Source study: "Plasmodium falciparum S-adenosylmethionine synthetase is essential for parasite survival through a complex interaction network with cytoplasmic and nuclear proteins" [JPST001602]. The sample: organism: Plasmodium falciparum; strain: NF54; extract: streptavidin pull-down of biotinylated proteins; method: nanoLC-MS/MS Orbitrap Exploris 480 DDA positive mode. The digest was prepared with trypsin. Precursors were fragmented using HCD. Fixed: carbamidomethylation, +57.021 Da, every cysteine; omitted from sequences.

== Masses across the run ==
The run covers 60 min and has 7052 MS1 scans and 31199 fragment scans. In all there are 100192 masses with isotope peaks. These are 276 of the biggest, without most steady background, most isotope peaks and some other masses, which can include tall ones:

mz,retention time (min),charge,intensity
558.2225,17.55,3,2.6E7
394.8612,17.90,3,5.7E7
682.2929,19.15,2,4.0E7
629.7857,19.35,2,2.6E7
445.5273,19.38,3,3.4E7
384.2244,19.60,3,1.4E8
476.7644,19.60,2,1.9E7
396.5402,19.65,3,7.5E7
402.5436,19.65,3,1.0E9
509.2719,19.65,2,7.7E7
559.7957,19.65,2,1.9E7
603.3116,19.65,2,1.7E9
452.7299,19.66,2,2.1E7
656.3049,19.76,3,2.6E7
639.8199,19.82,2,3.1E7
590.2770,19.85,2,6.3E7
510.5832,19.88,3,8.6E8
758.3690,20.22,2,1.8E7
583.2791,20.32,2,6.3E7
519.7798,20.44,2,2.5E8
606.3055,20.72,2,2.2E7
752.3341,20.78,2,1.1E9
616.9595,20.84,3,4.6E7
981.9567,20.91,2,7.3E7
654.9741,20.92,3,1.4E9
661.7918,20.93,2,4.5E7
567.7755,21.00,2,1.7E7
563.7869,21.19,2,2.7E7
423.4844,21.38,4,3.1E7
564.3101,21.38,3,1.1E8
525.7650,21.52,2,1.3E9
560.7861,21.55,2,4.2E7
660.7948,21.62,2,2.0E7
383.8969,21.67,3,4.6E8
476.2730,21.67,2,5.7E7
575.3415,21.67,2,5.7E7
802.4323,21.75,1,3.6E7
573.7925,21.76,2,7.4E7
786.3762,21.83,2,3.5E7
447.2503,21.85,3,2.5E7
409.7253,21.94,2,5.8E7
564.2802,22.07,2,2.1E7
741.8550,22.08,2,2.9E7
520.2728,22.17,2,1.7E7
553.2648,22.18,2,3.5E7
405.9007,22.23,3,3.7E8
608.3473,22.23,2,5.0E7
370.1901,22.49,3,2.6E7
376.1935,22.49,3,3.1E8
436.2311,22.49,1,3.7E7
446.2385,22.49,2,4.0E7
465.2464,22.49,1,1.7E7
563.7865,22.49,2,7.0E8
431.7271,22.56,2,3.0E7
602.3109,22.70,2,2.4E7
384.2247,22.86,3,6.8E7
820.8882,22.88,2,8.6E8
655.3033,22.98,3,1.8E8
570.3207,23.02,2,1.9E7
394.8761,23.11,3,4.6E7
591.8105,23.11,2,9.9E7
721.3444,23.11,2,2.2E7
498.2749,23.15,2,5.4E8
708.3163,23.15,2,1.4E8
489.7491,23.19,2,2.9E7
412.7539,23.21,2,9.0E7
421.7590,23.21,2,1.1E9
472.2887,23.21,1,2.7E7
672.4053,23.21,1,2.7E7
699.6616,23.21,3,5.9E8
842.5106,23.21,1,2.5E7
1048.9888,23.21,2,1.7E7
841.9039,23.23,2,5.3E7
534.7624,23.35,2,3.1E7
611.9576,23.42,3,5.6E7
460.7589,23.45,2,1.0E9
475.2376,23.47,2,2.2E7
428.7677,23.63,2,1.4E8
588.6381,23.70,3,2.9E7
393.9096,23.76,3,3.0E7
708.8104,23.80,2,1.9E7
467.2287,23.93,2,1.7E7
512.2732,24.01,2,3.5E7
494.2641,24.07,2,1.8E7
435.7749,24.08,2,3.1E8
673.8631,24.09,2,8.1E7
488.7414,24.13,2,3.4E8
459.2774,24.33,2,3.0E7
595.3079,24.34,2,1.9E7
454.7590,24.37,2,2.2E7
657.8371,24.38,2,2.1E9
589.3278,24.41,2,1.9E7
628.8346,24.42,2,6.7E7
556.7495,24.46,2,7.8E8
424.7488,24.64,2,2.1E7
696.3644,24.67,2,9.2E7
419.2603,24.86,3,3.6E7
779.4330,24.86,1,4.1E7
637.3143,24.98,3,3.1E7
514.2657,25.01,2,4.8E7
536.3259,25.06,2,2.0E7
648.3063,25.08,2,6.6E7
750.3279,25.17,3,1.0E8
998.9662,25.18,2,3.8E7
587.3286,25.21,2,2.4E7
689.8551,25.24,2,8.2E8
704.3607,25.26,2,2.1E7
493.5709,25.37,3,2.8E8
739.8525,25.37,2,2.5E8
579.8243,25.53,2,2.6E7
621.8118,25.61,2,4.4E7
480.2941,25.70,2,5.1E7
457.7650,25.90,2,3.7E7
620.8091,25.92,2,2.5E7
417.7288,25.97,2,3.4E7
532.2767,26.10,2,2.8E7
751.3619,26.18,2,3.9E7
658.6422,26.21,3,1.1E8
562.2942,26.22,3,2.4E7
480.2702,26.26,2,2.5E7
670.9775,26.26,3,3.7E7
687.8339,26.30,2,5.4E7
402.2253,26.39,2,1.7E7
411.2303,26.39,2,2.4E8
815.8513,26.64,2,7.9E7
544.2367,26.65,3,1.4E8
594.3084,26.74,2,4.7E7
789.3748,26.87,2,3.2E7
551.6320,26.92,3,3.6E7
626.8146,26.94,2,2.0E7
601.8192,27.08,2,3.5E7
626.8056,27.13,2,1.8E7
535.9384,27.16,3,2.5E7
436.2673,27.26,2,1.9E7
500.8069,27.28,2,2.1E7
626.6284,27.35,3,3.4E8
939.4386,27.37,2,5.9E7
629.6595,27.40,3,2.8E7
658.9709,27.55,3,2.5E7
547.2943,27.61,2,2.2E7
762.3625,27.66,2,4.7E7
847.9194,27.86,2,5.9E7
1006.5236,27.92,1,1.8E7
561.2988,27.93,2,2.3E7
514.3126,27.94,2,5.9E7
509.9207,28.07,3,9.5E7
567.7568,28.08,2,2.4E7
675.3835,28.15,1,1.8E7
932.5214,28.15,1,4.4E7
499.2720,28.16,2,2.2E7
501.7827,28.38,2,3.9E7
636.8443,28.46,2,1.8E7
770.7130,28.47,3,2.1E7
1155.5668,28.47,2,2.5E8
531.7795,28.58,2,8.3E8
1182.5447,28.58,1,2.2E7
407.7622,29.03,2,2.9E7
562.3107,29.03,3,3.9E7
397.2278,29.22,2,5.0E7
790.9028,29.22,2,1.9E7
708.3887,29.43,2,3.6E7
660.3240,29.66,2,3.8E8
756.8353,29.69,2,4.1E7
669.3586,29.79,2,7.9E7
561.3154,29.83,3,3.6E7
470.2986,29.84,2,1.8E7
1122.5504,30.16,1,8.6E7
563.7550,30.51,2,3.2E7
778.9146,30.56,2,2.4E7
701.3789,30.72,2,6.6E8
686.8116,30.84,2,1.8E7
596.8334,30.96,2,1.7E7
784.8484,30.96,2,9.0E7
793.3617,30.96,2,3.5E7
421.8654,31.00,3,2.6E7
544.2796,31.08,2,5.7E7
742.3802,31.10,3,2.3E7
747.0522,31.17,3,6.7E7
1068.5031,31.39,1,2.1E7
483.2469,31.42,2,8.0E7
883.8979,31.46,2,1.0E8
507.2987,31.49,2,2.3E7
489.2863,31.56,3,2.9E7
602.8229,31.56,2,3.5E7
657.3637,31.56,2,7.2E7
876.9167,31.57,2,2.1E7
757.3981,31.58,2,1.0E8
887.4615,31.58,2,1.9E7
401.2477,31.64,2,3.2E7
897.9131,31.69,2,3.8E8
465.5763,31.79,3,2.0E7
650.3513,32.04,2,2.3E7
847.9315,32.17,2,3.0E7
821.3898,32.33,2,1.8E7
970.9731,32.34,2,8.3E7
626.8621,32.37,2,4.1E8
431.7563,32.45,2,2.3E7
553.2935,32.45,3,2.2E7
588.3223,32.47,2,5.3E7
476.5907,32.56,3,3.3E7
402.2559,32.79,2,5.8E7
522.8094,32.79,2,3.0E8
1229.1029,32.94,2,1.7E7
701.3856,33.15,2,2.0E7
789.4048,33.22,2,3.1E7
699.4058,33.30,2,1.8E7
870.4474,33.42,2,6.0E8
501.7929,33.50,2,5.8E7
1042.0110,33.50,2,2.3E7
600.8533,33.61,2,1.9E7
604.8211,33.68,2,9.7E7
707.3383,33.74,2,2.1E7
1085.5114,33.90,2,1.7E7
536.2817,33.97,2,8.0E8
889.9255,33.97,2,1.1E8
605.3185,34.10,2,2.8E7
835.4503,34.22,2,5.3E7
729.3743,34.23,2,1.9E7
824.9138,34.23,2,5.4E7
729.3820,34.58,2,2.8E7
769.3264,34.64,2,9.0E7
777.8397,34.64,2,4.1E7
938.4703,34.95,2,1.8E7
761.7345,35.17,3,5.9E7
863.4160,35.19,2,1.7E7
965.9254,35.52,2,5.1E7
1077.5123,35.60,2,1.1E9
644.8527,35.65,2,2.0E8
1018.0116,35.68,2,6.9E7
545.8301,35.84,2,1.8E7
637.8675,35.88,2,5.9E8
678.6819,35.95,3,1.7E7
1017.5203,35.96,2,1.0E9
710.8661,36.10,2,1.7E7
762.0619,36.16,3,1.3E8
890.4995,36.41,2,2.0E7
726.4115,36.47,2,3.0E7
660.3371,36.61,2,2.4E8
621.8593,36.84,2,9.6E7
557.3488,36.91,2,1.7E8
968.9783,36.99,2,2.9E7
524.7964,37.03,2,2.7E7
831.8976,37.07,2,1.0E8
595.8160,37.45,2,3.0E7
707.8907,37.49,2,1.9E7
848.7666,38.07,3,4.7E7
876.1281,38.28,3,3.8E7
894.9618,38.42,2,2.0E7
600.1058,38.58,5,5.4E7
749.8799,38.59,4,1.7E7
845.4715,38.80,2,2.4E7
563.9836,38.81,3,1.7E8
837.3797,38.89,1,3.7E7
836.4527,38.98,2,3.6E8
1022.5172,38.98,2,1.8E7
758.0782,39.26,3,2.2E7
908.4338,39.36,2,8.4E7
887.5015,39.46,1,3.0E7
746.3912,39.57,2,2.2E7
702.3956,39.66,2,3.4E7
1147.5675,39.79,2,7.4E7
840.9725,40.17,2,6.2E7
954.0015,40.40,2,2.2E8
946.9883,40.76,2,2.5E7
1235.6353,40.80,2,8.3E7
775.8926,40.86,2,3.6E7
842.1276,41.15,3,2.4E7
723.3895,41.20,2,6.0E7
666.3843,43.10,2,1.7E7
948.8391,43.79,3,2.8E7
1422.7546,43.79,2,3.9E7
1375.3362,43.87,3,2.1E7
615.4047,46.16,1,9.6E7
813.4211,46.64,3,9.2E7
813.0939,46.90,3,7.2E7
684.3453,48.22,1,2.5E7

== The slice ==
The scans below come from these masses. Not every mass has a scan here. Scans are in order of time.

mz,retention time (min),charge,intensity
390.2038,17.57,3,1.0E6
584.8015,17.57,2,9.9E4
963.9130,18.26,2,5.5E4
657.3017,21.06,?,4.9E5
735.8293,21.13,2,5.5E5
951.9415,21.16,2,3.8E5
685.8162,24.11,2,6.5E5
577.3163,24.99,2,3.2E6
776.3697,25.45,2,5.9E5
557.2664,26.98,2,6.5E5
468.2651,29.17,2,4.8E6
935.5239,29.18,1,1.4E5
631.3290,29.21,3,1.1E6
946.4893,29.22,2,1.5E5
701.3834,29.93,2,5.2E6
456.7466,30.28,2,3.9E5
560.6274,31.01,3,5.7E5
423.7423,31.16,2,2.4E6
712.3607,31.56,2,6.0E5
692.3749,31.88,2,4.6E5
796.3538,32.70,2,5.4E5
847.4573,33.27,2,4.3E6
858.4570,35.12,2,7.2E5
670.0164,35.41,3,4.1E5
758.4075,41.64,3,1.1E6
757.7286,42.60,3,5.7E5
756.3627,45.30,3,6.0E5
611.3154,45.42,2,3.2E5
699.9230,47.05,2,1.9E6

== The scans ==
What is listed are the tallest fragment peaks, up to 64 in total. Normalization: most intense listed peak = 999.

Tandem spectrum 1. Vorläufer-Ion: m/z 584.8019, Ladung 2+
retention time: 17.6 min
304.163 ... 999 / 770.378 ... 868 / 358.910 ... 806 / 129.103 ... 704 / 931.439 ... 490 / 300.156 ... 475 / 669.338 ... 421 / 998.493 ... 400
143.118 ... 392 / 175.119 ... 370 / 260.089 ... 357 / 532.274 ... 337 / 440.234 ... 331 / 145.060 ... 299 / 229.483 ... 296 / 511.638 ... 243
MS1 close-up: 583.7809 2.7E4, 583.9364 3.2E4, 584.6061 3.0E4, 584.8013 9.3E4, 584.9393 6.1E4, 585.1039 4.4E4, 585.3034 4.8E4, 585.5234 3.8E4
Explained peaks: 143.118 [a2]; 175.119 [y1]; 300.156 [b3]; 304.163 [y2]; 532.274 [y4]; 669.338 [y5]; 770.378 [y6]; 998.493 [y8]
Call: VAEVTHLDER
P(correct): 99%

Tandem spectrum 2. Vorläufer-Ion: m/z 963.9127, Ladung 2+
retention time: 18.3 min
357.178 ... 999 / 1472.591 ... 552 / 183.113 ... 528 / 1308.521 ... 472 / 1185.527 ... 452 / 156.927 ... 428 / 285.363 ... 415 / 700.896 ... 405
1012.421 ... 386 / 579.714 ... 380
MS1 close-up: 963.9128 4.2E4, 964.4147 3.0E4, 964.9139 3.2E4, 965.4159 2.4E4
Explained peaks: 357.178 [b3]; 1308.521 [y11]
Call: LNEVYDNQSEDNNMNK
P(correct): 60%

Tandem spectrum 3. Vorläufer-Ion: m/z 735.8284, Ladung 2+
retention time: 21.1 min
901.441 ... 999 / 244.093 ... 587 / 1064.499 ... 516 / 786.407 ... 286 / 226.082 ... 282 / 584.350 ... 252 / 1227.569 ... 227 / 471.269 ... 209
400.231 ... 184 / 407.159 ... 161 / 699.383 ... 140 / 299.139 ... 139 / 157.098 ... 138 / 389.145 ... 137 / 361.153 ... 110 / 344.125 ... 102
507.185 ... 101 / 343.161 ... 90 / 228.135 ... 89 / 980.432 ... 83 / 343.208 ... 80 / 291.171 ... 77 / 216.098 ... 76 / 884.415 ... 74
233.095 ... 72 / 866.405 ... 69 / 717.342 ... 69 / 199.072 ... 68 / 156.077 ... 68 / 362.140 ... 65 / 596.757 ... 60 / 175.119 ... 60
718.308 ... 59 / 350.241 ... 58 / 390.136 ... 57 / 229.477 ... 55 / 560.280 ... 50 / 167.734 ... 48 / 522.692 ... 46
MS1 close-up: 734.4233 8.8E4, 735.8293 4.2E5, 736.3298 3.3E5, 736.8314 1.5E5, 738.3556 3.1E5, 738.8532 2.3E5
Explained peaks: 175.119 [y1]; 216.098 [a2]; 226.082 [b2-H2O]; 244.093 [b2]; 343.208 [y3]; 389.145 [b3-H2O]; 390.136 [b3-NH3]; 400.231 [y4]; 407.159 [b3]; 471.269 [y5]; 584.350 [y6]; 699.383 [y7]; 786.407 [y8]; 884.415 [y9-NH3]; 901.441 [y9]; 1064.499 [y10]; 1227.569 [y11]
Call: ENYYN[Deamidated]SDIAGPAR
P(correct): 99%

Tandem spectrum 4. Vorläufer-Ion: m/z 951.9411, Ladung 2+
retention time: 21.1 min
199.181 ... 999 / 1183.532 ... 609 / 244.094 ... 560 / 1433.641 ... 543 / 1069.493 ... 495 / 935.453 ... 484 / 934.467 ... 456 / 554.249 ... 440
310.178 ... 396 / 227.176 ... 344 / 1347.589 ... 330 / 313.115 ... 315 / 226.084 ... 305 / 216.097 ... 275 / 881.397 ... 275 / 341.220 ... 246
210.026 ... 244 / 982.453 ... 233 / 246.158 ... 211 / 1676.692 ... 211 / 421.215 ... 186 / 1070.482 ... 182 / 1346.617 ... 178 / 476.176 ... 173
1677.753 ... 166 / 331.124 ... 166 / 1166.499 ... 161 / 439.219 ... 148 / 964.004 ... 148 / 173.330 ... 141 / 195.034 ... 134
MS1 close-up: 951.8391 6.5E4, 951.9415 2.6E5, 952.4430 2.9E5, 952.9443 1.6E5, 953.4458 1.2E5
Explained peaks: 199.181 [a2]; 216.097 [int. TN]; 226.084 [int. NE-H2O]; 227.176 [b2]; 244.094 [int. NE]; 310.178 [y2]; 313.115 [int. NES-H2O]; 331.124 [int. NES]; 341.220 [b3]; 421.215 [y3-H2O]; 439.219 [y3]; 554.249 [y4]; 881.397 [y7]; 982.453 [y8]; 1069.493 [y9]; 1166.499 [y10-NH3]; 1183.532 [y10]; 1433.641 [y12]; 1676.692 [y14]
Call: IINESYNSTNNVDEYK
P(correct): 99%

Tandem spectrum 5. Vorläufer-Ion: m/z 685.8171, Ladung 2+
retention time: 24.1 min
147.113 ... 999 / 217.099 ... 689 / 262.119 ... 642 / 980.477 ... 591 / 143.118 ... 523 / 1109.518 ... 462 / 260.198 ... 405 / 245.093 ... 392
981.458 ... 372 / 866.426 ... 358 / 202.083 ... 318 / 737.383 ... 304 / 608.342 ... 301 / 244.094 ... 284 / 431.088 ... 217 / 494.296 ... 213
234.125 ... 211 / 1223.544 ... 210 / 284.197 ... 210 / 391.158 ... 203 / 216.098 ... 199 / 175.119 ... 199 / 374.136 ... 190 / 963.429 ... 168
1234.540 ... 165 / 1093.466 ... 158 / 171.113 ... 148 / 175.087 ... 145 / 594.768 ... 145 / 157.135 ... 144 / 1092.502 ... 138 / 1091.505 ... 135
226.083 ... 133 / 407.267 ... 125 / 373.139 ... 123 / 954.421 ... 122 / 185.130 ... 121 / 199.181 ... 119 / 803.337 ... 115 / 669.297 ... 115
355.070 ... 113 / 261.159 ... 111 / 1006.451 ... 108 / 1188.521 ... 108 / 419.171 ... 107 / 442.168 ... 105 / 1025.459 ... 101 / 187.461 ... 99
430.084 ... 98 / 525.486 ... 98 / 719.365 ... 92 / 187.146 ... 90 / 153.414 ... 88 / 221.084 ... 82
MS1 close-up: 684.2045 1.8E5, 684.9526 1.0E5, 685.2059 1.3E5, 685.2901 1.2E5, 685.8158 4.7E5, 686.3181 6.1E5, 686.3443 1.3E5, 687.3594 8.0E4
Explained peaks: 147.113 [y1]; 202.083 [int. NS]; 216.098 [int. NE-CO]; 226.083 [int. NE-H2O]; 234.125 [a2]; 244.094 [int. NE]; 245.093 [b2-NH3]; 260.198 [y2]; 261.159 [int. FI]; 262.119 [b2]; 373.139 [int. ENE]; 374.136 [b3-NH3]; 391.158 [b3]; 407.267 [y3]; 494.296 [y4]; 608.342 [y5]; 719.365 [y6-H2O]; 737.383 [y6]; 866.426 [y7]; 963.429 [y8-NH3]; 980.477 [y8]; 1091.505 [y9-H2O]; 1092.502 [y9-NH3]; 1109.518 [y9]; 1223.544 [y10]
Call: FNENEENSFIK
P(correct): 99%

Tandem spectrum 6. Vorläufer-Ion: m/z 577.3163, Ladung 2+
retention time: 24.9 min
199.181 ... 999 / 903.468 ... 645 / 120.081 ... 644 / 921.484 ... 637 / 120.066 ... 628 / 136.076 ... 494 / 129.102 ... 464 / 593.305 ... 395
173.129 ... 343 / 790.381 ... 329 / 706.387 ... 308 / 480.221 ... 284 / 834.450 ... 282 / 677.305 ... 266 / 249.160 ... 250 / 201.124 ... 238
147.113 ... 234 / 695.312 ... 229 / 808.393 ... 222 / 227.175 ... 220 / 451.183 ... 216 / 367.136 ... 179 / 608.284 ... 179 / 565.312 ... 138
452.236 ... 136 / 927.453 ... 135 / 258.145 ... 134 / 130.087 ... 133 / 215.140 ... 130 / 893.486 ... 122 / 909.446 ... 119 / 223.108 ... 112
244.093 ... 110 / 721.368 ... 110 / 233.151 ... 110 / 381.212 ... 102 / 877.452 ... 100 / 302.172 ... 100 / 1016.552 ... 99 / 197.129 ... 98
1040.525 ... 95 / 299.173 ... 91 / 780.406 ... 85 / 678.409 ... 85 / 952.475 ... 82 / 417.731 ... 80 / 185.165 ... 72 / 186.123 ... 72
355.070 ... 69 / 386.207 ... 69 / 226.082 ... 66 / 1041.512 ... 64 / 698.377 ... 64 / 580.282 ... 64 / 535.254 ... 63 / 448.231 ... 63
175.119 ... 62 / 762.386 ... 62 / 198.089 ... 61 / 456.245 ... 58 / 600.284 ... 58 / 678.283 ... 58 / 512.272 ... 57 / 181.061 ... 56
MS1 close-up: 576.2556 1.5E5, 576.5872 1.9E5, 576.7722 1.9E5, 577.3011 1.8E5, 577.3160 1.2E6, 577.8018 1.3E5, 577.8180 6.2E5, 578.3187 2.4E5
Explained peaks: 120.066 [y1]; 173.129 [int. SL-CO]; 199.181 [a2]; 201.124 [int. SL]; 215.140 [y2-H2O]; 227.175 [b2]; 233.151 [y2]; 302.172 [y3-H2O]; 367.136 [int. NDH]; 417.731 [b7++]; 452.236 [b8-H2O++]; 456.245 [b4]; 480.221 [int. INDH]; 565.312 [a5]; 593.305 [b5]; 698.377 [y6]; 706.387 [b6]; 834.450 [b7]; 893.486 [a8]; 903.468 [b8-H2O]; 909.446 [y8-H2O]; 921.484 [b8]; 927.453 [y8]; 1016.552 [b9-H2O]; 1040.525 [y9]
Call: IINDHIQSLT
P(correct): 99%

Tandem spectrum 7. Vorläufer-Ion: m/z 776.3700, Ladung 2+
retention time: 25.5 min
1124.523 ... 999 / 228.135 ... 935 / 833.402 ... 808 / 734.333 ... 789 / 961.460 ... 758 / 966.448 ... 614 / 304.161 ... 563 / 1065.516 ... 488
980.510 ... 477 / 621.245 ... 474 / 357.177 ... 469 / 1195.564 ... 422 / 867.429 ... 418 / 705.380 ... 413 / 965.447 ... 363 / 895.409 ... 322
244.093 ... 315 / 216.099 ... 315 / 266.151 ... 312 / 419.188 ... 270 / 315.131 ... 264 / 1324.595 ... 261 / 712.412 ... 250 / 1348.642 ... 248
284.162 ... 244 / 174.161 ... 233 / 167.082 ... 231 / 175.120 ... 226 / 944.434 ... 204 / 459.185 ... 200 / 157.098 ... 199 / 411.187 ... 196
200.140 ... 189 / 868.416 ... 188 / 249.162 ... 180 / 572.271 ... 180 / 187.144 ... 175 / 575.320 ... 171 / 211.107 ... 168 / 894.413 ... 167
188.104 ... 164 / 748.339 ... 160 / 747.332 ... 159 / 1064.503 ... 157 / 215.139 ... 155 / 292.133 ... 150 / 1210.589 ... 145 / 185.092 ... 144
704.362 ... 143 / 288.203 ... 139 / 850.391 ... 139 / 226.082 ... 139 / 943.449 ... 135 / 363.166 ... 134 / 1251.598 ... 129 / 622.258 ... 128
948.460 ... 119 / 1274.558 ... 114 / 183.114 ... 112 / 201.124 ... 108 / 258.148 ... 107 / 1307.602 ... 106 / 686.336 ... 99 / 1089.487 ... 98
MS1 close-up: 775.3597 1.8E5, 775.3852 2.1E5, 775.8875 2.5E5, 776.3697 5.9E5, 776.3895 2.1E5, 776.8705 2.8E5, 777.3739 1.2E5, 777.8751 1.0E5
Explained peaks: 175.120 [y1]; 183.114 [int. LS-H2O]; 200.140 [a2]; 201.124 [int. LS]; 211.107 [b2-NH3]; 226.082 [int. NE-H2O]; 228.135 [b2]; 244.093 [int. NE]; 304.161 [y2]; 315.131 [int. NEA]; 357.177 [b3]; 363.166 [int. AYQ]; 411.187 [b4-NH3]; 419.188 [y3]; 621.245 [y5]; 734.333 [y6]; 833.402 [y7]; 943.449 [y8-H2O]; 944.434 [y8-NH3]; 961.460 [y8]; 1124.523 [y9]; 1195.564 [y10]; 1324.595 [y11]
Call: INEAYQVLSDDER
P(correct): 99%
Likely also present: NTENILYESNNIK [z=2] - 216.099 [b2]; 459.185 [b4]; 572.271 [b5]; 704.362 [y6]; 980.510 [y8]

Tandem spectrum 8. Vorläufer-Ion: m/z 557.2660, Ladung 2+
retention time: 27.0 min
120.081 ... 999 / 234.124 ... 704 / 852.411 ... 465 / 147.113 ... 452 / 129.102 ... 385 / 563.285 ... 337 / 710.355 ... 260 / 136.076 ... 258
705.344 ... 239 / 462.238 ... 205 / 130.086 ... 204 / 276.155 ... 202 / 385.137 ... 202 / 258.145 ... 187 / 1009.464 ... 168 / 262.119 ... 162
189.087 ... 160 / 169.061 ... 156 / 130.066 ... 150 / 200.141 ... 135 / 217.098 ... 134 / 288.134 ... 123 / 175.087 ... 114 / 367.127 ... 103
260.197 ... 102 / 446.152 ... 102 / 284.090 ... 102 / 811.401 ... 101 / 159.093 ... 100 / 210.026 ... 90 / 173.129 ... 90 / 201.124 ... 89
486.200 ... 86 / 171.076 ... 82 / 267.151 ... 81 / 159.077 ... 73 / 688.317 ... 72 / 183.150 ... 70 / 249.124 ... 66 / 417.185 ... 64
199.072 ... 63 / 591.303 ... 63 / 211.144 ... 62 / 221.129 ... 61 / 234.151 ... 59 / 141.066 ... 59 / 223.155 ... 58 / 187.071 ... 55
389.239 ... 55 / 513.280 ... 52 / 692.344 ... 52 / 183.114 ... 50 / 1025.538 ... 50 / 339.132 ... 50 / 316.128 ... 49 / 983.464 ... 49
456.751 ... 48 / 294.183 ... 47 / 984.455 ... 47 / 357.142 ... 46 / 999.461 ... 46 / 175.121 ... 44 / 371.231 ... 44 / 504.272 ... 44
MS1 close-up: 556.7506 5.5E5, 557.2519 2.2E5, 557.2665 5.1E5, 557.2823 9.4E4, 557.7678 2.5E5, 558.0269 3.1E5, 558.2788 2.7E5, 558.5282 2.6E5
Explained peaks: 120.081 [F immonium]; 129.102 [y1-H2O]; 130.086 [y1-NH3]; 147.113 [y1]; 234.124 [a2]; 260.197 [y2]; 262.119 [b2]; 371.231 [y3-H2O]; 389.239 [y3]; 446.152 [int. NSDE]; 504.272 [y4]; 591.303 [y5]; 688.317 [y6-NH3]; 705.344 [y6]; 852.411 [y7]; 999.461 [y8]
Call: NFFNSDEIK
P(correct): 99%
Likely also present: EGDTFTWEK [z=2] - 187.071 [b2]; 276.155 [y2]; 462.238 [y3]; 563.285 [y4]; 710.355 [y5]; 811.401 [y6]

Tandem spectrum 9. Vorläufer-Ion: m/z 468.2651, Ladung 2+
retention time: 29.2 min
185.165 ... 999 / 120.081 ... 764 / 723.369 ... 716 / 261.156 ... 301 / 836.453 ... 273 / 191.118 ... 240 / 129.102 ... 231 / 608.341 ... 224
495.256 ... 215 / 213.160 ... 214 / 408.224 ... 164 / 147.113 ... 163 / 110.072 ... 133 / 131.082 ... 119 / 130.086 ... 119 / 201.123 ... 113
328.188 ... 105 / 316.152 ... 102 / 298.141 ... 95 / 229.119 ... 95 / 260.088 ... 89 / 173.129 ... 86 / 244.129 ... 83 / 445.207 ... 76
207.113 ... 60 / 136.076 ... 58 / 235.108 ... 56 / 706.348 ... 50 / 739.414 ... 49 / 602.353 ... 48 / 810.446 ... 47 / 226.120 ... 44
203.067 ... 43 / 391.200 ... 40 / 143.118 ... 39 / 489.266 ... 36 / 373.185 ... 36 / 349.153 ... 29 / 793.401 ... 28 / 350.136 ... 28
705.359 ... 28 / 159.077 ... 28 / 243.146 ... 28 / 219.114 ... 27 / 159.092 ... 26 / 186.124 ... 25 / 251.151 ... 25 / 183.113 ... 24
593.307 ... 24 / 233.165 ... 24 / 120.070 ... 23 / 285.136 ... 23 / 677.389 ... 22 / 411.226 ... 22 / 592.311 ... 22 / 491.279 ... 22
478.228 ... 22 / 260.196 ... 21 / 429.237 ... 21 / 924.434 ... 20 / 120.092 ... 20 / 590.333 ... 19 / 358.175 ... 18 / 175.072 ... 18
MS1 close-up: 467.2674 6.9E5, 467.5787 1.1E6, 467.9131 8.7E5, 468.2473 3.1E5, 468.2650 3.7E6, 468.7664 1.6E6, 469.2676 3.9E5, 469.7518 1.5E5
Explained peaks: 120.081 [F immonium]; 129.102 [y1-H2O]; 130.086 [y1-NH3]; 147.113 [y1]; 173.129 [int. LS-CO]; 183.113 [int. LS-H2O]; 185.165 [a2]; 201.123 [int. LS]; 207.113 [int. SF-CO]; 213.160 [b2]; 229.119 [int. LD]; 235.108 [int. SF]; 243.146 [y2-H2O]; 244.129 [y2-NH3]; 261.156 [y2]; 298.141 [int. DLS-H2O]; 316.152 [int. DLS]; 328.188 [b3]; 349.153 [int. SFN]; 391.200 [y3-NH3]; 408.224 [y3]; 429.237 [int. LDLS]; 478.228 [y4-NH3]; 495.256 [y4]; 590.333 [y5-H2O]; 608.341 [y5]; 705.359 [y6-H2O]; 706.348 [y6-NH3]; 723.369 [y6]; 836.453 [y7]
Call: VLDLSFNK
P(correct): 99%

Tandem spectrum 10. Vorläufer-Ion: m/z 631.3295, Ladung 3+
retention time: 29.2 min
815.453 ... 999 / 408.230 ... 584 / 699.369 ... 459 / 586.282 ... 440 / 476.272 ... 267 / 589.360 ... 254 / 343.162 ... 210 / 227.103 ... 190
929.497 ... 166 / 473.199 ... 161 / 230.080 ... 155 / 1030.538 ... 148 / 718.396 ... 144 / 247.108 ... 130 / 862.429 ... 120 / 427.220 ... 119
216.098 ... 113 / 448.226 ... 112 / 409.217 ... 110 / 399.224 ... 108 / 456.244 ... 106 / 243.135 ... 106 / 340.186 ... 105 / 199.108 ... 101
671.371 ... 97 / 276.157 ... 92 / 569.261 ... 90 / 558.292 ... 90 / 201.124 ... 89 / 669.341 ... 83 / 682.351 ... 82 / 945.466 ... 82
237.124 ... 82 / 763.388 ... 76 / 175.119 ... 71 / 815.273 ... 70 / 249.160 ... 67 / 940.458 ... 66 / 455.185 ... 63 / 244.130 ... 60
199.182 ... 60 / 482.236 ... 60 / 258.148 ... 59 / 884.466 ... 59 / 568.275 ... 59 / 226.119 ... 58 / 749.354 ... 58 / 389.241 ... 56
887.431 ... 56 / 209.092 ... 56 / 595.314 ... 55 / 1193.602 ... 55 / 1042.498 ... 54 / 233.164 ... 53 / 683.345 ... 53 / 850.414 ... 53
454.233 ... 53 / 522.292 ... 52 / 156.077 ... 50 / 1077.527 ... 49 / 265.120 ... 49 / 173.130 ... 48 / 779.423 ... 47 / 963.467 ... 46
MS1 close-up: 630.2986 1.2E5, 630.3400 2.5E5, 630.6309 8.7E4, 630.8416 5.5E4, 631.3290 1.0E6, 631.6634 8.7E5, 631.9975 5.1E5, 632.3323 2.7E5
Explained peaks: 173.130 [int. IS-CO]; 201.124 [int. IS]; 216.098 [int. TN]; 226.119 [b2-H2O]; 227.103 [b2-NH3]; 237.124 [int. YT-CO]; 243.135 [int. EI]; 244.130 [b2]; 247.108 [int. YT-H2O]; 258.148 [y2-H2O]; 265.120 [int. YT]; 276.157 [y2]; 340.186 [int. PEI]; 343.162 [int. NDI]; 389.241 [y3]; 399.224 [y7-H2O++]; 408.230 [y7++]; 427.220 [int. PEIS]; 454.233 [int. NPEI]; 455.185 [b4-H2O]; 456.244 [y8-H2O++]; 473.199 [b4]; 476.272 [y4]; 482.236 [b8++]; 558.292 [a5]; 568.275 [b5-H2O]; 569.261 [b5-NH3]; 586.282 [b5]; 589.360 [y5]; 671.371 [a6]; 682.351 [b6-NH3]; 699.369 [b6]; 718.396 [y6]; 815.453 [y7]; 862.429 [b7]; 929.497 [y8]; 945.466 [b8-H2O]; 963.467 [b8]; 1030.538 [y9]; 1077.527 [b9]; 1193.602 [y10]
Call: DKNDIIYTNPEISLEK
P(correct): 99%

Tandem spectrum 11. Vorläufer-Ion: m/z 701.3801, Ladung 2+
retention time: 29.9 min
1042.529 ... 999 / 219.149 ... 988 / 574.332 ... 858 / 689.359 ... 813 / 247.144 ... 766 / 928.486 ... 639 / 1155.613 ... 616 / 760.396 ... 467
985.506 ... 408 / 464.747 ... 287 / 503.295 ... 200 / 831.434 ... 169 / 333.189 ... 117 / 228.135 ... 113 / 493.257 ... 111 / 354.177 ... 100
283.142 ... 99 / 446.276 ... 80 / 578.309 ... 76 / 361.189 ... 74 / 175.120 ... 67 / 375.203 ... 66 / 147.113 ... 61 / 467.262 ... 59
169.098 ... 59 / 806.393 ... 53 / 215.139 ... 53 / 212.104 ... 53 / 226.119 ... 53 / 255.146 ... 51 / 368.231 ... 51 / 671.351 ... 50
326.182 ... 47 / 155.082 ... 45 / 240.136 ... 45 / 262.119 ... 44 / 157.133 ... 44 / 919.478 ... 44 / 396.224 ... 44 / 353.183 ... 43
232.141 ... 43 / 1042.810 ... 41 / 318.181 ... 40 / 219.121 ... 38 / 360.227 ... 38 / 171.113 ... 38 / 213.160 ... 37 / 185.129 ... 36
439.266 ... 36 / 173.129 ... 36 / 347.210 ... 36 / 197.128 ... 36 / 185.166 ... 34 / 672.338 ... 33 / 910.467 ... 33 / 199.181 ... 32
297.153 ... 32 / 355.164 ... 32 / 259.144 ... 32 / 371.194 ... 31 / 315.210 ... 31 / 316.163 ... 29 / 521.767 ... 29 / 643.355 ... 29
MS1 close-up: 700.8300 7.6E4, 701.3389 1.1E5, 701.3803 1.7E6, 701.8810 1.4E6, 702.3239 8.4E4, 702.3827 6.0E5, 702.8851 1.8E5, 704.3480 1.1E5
Explained peaks: 155.082 [int. GP]; 169.098 [int. PA]; 171.113 [int. LG]; 175.120 [y1]; 185.166 [int. VL-CO]; 197.128 [int. LT-H2O]; 212.104 [int. GGP]; 213.160 [int. VL]; 215.139 [int. LT]; 219.149 [a2]; 226.119 [int. GPA]; 228.135 [int. LGG]; 232.141 [y2]; 240.136 [int. PAA]; 247.144 [b2]; 283.142 [int. GGPA]; 316.163 [y3-NH3]; 333.189 [y3]; 355.164 [int. PAAD]; 360.227 [b3]; 446.276 [y4]; 464.747 [y10++]; 493.257 [y11++]; 503.295 [y5]; 521.767 [y12++]; 574.332 [y6]; 578.309 [y13++]; 671.351 [y7-H2O]; 672.338 [y7-NH3]; 689.359 [y7]; 760.396 [y8]; 831.434 [y9]; 910.467 [y10-H2O]; 928.486 [y10]; 985.506 [y11]; 1042.529 [y12]; 1155.613 [y13]
Call: FVLGGPAADAGLTGR
P(correct): 99%

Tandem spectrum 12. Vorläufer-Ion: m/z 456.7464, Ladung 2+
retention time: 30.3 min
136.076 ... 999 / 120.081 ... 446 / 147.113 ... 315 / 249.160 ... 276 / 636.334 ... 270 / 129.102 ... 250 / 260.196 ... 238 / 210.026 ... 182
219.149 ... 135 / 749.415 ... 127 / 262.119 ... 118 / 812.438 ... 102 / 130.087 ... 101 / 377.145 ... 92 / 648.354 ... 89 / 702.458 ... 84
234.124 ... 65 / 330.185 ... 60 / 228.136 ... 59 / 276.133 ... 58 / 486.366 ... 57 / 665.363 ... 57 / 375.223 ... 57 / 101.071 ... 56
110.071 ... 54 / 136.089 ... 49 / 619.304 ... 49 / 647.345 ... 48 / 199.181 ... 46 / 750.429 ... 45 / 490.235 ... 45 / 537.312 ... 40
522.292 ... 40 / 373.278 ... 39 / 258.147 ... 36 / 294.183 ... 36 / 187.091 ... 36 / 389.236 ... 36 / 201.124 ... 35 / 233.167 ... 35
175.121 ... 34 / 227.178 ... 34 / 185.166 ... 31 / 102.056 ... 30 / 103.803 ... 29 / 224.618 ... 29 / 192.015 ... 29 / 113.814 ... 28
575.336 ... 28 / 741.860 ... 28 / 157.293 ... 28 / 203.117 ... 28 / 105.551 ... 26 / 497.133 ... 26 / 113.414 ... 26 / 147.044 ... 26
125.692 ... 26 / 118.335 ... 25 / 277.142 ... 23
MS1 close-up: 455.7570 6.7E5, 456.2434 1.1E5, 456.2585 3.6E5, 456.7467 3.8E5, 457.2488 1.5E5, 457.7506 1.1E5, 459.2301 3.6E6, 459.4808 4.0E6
Explained peaks: 120.081 [F immonium]; 129.102 [y1-H2O]; 130.087 [y1-NH3]; 136.076 [Y immonium]; 147.113 [y1]; 228.136 [int. LN]; 234.124 [int. NF-CO]; 249.160 [a2]; 260.196 [y2]; 262.119 [int. NF]; 375.223 [y3]; 377.145 [int. NFD]; 522.292 [y4]; 619.304 [y5-NH3]; 636.334 [y5]; 749.415 [y6]
Call: YLNFDLK
P(correct): 99%

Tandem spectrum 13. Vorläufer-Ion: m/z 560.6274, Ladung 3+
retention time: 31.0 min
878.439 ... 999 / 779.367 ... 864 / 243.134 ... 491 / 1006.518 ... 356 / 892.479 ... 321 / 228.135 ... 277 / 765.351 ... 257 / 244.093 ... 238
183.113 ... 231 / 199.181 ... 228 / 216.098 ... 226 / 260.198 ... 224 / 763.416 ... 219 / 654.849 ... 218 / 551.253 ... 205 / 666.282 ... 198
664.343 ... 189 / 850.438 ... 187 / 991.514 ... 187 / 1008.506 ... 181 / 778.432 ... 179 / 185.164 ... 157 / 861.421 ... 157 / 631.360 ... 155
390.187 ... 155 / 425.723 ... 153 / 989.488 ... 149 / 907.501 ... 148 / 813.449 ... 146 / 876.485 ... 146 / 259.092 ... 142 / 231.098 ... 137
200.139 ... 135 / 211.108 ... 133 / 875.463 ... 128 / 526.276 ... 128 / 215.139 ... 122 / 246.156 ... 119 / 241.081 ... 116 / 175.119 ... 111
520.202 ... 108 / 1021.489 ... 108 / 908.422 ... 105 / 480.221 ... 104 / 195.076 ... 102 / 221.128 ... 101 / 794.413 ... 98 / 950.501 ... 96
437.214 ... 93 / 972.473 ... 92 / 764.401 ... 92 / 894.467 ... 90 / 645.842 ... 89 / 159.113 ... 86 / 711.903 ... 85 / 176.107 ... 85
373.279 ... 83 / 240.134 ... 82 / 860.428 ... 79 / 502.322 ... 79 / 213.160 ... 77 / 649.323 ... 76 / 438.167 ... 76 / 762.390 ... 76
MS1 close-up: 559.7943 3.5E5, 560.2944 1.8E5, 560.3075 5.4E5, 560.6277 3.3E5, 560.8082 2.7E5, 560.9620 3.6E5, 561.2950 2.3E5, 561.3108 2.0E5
Explained peaks: 231.098 [a2]; 241.081 [b2-H2O]; 259.092 [b2]; 260.198 [y2]; 526.276 [y8++]; 645.842 [y11-H2O++]; 654.849 [y11++]; 813.449 [y6]; 950.501 [y7]
Call: EEIGTVTHYLYNIK
P(correct): 90%

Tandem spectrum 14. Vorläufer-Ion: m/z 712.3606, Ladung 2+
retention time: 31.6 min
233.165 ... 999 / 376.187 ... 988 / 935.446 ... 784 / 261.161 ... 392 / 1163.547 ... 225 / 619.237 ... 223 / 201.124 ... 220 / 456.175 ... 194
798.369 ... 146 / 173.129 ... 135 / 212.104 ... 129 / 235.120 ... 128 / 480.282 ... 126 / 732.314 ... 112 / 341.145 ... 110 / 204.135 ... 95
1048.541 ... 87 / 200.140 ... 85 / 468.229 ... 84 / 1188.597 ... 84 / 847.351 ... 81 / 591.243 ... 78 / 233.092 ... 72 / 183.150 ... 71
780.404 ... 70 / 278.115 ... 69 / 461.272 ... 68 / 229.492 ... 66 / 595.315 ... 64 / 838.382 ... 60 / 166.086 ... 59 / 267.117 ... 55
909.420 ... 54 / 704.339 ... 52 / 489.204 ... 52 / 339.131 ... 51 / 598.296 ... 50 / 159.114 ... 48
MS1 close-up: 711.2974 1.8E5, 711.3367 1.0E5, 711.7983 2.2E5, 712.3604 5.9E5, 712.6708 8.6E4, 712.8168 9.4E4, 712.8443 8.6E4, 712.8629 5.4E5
Explained peaks: 204.135 [y2]; 212.104 [int. PN]; 233.165 [a2]; 261.161 [b2]; 341.145 [int. PNE]; 376.187 [b3]; 456.175 [int. PNED]; 468.229 [y8++]; 480.282 [y4]; 595.315 [y5]; 619.237 [int. PNEDY]; 838.382 [y7]; 935.446 [y8]; 1048.541 [y9]; 1163.547 [y10]
Call: FIDIPNEDYIGK
P(correct): 99%

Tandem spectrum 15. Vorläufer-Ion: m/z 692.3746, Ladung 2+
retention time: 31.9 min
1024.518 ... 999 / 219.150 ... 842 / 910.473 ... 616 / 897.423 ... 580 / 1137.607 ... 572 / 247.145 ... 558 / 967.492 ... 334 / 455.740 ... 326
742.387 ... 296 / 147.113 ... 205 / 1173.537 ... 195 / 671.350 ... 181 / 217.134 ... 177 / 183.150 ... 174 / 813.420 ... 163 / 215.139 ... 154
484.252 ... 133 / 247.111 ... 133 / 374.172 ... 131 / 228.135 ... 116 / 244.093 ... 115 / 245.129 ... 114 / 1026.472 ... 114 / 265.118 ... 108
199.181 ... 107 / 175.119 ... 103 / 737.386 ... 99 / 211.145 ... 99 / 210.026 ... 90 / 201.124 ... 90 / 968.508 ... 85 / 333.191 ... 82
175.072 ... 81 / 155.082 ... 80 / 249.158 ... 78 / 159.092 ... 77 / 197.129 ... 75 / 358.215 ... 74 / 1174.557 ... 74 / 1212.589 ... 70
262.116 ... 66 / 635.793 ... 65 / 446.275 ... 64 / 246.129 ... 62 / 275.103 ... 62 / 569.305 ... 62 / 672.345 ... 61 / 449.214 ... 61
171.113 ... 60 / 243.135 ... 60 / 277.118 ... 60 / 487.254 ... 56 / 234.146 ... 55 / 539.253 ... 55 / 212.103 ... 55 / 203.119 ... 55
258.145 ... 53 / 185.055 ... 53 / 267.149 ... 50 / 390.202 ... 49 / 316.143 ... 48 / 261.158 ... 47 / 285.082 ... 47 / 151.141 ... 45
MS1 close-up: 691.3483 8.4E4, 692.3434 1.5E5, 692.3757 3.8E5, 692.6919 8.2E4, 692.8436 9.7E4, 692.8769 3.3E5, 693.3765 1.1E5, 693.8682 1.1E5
Relative to scan 11, the neutral mass is about 18.01 Da lighter. The peaks in common include scan 11's b2, y1, y3 and y4. Shifted by that mass, divided by the ion's charge: that scan's y7 to 671.350, y8 to 742.387, y9 to 813.420, y10 to 910.473, y10++ to 455.740.
Explained peaks: 155.082 [int. GP]; 171.113 [int. LG]; 175.119 [y1]; 197.129 [int. LT-H2O]; 212.103 [int. GGP]; 215.139 [int. LT]; 219.150 [a2]; 228.135 [int. LGG]; 247.145 [b2]; 333.191 [y3]; 446.275 [y4]; 455.740 [y10++]; 484.252 [y11++]; 569.305 [y13++]; 671.350 [y7]; 742.387 [y8]; 813.420 [y9]; 910.473 [y10]; 967.492 [y11]; 1024.518 [y12]; 1137.607 [y13]
Call: FVLGGPAAD[Dehydrated]AGLTGR
P(correct): 85%

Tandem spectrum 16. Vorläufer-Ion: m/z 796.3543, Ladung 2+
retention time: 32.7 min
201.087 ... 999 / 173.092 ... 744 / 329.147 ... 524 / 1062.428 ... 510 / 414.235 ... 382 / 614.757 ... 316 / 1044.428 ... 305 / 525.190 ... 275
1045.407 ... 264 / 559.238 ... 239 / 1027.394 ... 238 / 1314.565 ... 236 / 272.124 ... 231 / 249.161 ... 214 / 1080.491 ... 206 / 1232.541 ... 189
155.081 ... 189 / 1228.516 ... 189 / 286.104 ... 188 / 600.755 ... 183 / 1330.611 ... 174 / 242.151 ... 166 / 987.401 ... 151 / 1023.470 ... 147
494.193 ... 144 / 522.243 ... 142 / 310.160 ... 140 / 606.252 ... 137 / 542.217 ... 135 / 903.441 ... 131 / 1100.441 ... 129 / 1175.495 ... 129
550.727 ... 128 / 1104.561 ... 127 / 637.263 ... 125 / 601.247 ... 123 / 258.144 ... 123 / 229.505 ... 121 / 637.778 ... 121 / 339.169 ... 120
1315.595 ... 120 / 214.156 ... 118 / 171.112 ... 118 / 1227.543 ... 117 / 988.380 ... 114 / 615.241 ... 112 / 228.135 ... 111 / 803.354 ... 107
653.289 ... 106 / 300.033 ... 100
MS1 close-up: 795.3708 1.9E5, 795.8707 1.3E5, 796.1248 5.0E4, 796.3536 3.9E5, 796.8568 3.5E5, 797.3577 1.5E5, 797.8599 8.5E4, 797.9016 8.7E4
Explained peaks: none
Call: no reliable match

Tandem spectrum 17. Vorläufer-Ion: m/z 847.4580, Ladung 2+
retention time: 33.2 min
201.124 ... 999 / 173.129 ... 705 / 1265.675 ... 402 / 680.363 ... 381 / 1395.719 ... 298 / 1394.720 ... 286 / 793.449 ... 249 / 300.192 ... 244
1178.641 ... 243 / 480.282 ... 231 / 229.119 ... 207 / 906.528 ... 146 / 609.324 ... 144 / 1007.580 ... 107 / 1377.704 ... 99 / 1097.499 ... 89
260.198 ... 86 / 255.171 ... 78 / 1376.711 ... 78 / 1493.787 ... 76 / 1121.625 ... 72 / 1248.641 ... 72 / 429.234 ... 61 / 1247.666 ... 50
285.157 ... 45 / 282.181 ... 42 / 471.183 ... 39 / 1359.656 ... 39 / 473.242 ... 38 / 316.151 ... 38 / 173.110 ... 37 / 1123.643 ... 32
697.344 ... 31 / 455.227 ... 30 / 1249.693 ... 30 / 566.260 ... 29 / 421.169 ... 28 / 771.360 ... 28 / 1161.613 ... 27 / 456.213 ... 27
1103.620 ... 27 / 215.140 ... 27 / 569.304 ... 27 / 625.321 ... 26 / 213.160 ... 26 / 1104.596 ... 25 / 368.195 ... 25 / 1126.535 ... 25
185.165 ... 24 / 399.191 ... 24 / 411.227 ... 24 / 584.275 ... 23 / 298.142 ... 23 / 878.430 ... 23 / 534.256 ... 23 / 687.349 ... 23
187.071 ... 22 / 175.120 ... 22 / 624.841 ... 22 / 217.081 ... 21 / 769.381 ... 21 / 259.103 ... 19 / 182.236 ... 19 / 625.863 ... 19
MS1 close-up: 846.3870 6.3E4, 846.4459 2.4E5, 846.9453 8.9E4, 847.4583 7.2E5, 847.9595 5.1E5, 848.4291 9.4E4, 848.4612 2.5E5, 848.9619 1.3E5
Explained peaks: 173.129 [a2]; 185.165 [int. LV-CO]; 187.071 [int. EG]; 201.124 [b2]; 213.160 [int. LV]; 215.140 [int. TL]; 217.081 [int. ES]; 229.119 [int. VE]; 259.103 [int. SGN]; 260.198 [y2]; 282.181 [b3-H2O]; 298.142 [int. VES-H2O]; 300.192 [b3]; 316.151 [int. VES]; 411.227 [b4-H2O]; 429.234 [b4]; 480.282 [y4]; 609.324 [y5]; 680.363 [y6]; 771.360 [b8-NH3]; 793.449 [y7]; 906.528 [y8]; 1007.580 [y9]; 1103.620 [y10-H2O]; 1104.596 [y10-NH3]; 1121.625 [y10]; 1161.613 [y11-NH3]; 1178.641 [y11]; 1247.666 [y12-H2O]; 1248.641 [y12-NH3]; 1265.675 [y12]; 1376.711 [y13-H2O]; 1377.704 [y13-NH3]; 1394.720 [y13]; 1395.719 [y13 isotope]; 1493.787 [y14]
Call: SLVESGNTLIAEGYLK
P(correct): 99%

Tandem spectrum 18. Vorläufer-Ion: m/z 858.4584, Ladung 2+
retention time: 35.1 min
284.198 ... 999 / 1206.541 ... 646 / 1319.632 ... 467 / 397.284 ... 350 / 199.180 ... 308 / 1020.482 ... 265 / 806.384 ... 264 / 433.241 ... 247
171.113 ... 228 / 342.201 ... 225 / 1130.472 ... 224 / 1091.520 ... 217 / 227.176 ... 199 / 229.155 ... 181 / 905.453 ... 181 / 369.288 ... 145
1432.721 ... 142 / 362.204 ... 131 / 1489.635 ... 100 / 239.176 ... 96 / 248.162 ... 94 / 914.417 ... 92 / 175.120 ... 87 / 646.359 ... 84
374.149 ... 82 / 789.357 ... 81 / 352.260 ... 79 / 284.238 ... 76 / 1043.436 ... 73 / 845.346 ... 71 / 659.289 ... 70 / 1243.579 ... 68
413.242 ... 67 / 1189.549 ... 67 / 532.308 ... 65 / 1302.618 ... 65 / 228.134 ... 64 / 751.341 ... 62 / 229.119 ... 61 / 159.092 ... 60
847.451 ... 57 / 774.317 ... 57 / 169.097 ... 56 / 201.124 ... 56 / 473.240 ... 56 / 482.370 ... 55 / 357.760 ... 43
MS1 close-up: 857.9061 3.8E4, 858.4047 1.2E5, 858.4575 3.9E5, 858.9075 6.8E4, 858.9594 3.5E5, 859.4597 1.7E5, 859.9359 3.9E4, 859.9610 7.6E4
Explained peaks: 171.113 [b2]; 199.180 [int. II-CO]; 201.124 [int. LD-CO]; 227.176 [int. II]; 229.119 [int. LD]; 248.162 [y2]; 284.198 [b3]; 342.201 [int. LLD]; 362.204 [y3]; 369.288 [a4]; 374.149 [int. VCN]; 397.284 [b4]; 413.242 [int. LLDA]; 433.241 [y4]; 532.308 [y5]; 646.359 [y6]; 789.357 [y7-NH3]; 806.384 [y7]; 905.453 [y8]; 1020.482 [y9]; 1091.520 [y10]; 1206.541 [y11]; 1302.618 [y12-NH3]; 1319.632 [y12]; 1432.721 [y13]
Call: GIILLDADVCNVANTK
P(correct): 99%

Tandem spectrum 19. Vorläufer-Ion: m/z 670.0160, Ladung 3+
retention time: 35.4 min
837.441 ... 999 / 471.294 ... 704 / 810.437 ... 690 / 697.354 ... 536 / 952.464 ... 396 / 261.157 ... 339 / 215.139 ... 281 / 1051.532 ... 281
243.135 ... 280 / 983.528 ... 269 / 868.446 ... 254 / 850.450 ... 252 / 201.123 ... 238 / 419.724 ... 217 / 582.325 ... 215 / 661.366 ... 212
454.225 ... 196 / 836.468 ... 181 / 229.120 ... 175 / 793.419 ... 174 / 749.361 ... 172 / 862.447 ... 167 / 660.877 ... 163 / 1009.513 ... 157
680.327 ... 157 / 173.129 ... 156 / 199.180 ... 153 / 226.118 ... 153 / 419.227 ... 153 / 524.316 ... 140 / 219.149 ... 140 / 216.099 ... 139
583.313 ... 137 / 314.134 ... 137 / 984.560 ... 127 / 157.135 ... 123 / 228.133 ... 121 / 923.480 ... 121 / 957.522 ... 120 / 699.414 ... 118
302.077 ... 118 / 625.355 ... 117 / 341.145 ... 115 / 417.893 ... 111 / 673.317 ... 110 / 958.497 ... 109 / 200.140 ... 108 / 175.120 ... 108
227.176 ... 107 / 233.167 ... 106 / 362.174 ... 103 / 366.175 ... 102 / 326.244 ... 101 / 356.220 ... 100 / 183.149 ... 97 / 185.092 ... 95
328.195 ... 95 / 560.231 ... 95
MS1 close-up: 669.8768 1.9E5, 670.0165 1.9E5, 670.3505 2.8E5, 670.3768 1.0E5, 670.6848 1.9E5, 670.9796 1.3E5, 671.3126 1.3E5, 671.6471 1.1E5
Explained peaks: 201.123 [a2]; 229.120 [b2]; 362.174 [int. FVD]; 419.227 [y7++]; 524.316 [y4]; 583.313 [b5]; 625.355 [y5]; 680.327 [b6-NH3]; 697.354 [b6]; 793.419 [b7-NH3]; 810.437 [b7]; 837.441 [y7]; 952.464 [y8]; 957.522 [b8]; 1051.532 [y9]
Call: DLKPENIFVDPDTYTLK
P(correct): 99%

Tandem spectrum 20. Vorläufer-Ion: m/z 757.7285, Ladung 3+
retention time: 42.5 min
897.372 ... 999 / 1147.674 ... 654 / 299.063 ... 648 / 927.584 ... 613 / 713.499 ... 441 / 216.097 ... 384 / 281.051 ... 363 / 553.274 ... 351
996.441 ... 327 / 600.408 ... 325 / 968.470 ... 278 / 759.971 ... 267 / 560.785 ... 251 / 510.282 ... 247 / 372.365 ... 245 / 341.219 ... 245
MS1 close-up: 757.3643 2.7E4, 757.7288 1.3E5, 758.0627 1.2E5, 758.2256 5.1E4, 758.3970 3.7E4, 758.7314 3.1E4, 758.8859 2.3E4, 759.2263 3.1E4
Explained peaks: 216.097 [b2]; 341.219 [int. LLN]; 553.274 [b5]; 600.408 [y5]; 713.499 [y6]; 897.372 [b8]; 927.584 [y8]; 996.441 [b9]; 1147.674 [y10]
Call: TNTHVNDDVQGYDVLLNLLK
P(correct): 90%

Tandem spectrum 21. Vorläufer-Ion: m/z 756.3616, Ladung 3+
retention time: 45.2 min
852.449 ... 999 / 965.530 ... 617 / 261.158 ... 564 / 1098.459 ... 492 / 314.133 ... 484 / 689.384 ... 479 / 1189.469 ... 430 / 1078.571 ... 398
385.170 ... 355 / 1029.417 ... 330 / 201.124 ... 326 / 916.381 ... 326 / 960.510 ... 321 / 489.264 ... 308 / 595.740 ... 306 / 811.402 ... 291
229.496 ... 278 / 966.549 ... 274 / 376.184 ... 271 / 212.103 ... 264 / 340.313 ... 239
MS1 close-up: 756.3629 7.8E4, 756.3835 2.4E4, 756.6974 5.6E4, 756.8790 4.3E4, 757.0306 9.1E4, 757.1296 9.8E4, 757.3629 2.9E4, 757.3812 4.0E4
Explained peaks: 201.124 [int. SL]; 261.158 [y2]; 376.184 [y3]; 489.264 [y4]; 689.384 [y6]; 852.449 [y7]; 965.530 [y8]; 1029.417 [b9]; 1189.469 [b10]
Call: DEGLHTDFNCLIYSLLDNK
P(correct): 90%

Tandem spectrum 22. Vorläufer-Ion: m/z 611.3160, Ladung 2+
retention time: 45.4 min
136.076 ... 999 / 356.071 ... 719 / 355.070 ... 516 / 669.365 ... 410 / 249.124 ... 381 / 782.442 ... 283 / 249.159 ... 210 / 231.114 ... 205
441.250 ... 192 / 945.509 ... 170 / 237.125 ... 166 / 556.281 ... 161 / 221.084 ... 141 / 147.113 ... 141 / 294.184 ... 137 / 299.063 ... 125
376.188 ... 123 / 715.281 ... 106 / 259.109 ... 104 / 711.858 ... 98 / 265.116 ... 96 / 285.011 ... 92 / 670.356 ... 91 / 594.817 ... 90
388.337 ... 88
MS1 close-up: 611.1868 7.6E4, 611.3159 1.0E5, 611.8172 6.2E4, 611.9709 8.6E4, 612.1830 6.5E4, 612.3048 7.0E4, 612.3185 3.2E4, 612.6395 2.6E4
Explained peaks: 136.076 [Y immonium]; 147.113 [y1]; 249.124 [a2]; 259.109 [b2-H2O]; 294.184 [y2]; 376.188 [int. IDF]; 441.250 [y3]; 556.281 [y4]; 669.365 [y5]; 782.442 [y6]; 945.509 [y7]
Call: EFYIIDFFK
P(correct): 99%

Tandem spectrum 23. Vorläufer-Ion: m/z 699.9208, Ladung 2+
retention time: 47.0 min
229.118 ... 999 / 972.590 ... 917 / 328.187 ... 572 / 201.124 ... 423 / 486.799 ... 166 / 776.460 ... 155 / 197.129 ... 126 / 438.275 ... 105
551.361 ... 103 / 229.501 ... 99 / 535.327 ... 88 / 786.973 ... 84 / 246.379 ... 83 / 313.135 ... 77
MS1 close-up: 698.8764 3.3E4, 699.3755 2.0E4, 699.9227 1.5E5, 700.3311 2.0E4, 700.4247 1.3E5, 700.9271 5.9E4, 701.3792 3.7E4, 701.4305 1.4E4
Explained peaks: 197.129 [int. VP]; 201.124 [a2]; 229.118 [b2]; 328.187 [b3]; 438.275 [y7++]; 486.799 [y8++]; 535.327 [y4]; 551.361 [int. PVLQL]; 776.460 [y6]; 972.590 [y8]
Call: DLVVPVLQLFQK
P(correct): 99%

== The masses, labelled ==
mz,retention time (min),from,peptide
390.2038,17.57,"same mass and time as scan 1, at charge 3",VAEVTHLDER
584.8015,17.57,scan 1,VAEVTHLDER
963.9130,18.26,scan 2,LNEVYDNQSEDNNMNK (uncertain)
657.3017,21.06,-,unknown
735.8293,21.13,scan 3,ENYYN[Deamidated]SDIAGPAR
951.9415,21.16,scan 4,IINESYNSTNNVDEYK
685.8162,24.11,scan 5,FNENEENSFIK
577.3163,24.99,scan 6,IINDHIQSLT
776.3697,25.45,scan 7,INEAYQVLSDDER
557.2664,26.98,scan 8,NFFNSDEIK
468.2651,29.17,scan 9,VLDLSFNK
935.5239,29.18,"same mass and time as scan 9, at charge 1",VLDLSFNK
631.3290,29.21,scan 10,DKNDIIYTNPEISLEK
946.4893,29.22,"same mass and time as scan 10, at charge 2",DKNDIIYTNPEISLEK
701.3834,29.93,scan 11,FVLGGPAADAGLTGR
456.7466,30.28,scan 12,YLNFDLK
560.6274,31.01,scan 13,EEIGTVTHYLYNIK
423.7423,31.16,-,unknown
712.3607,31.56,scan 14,FIDIPNEDYIGK
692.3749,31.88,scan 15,FVLGGPAAD[Dehydrated]AGLTGR
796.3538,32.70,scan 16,unknown
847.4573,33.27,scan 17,SLVESGNTLIAEGYLK
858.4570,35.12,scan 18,GIILLDADVCNVANTK
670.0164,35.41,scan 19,DLKPENIFVDPDTYTLK
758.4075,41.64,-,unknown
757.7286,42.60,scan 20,TNTHVNDDVQGYDVLLNLLK
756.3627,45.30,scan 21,DEGLHTDFNCLIYSLLDNK
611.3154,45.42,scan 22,EFYIIDFFK
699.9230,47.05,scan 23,DLVVPVLQLFQK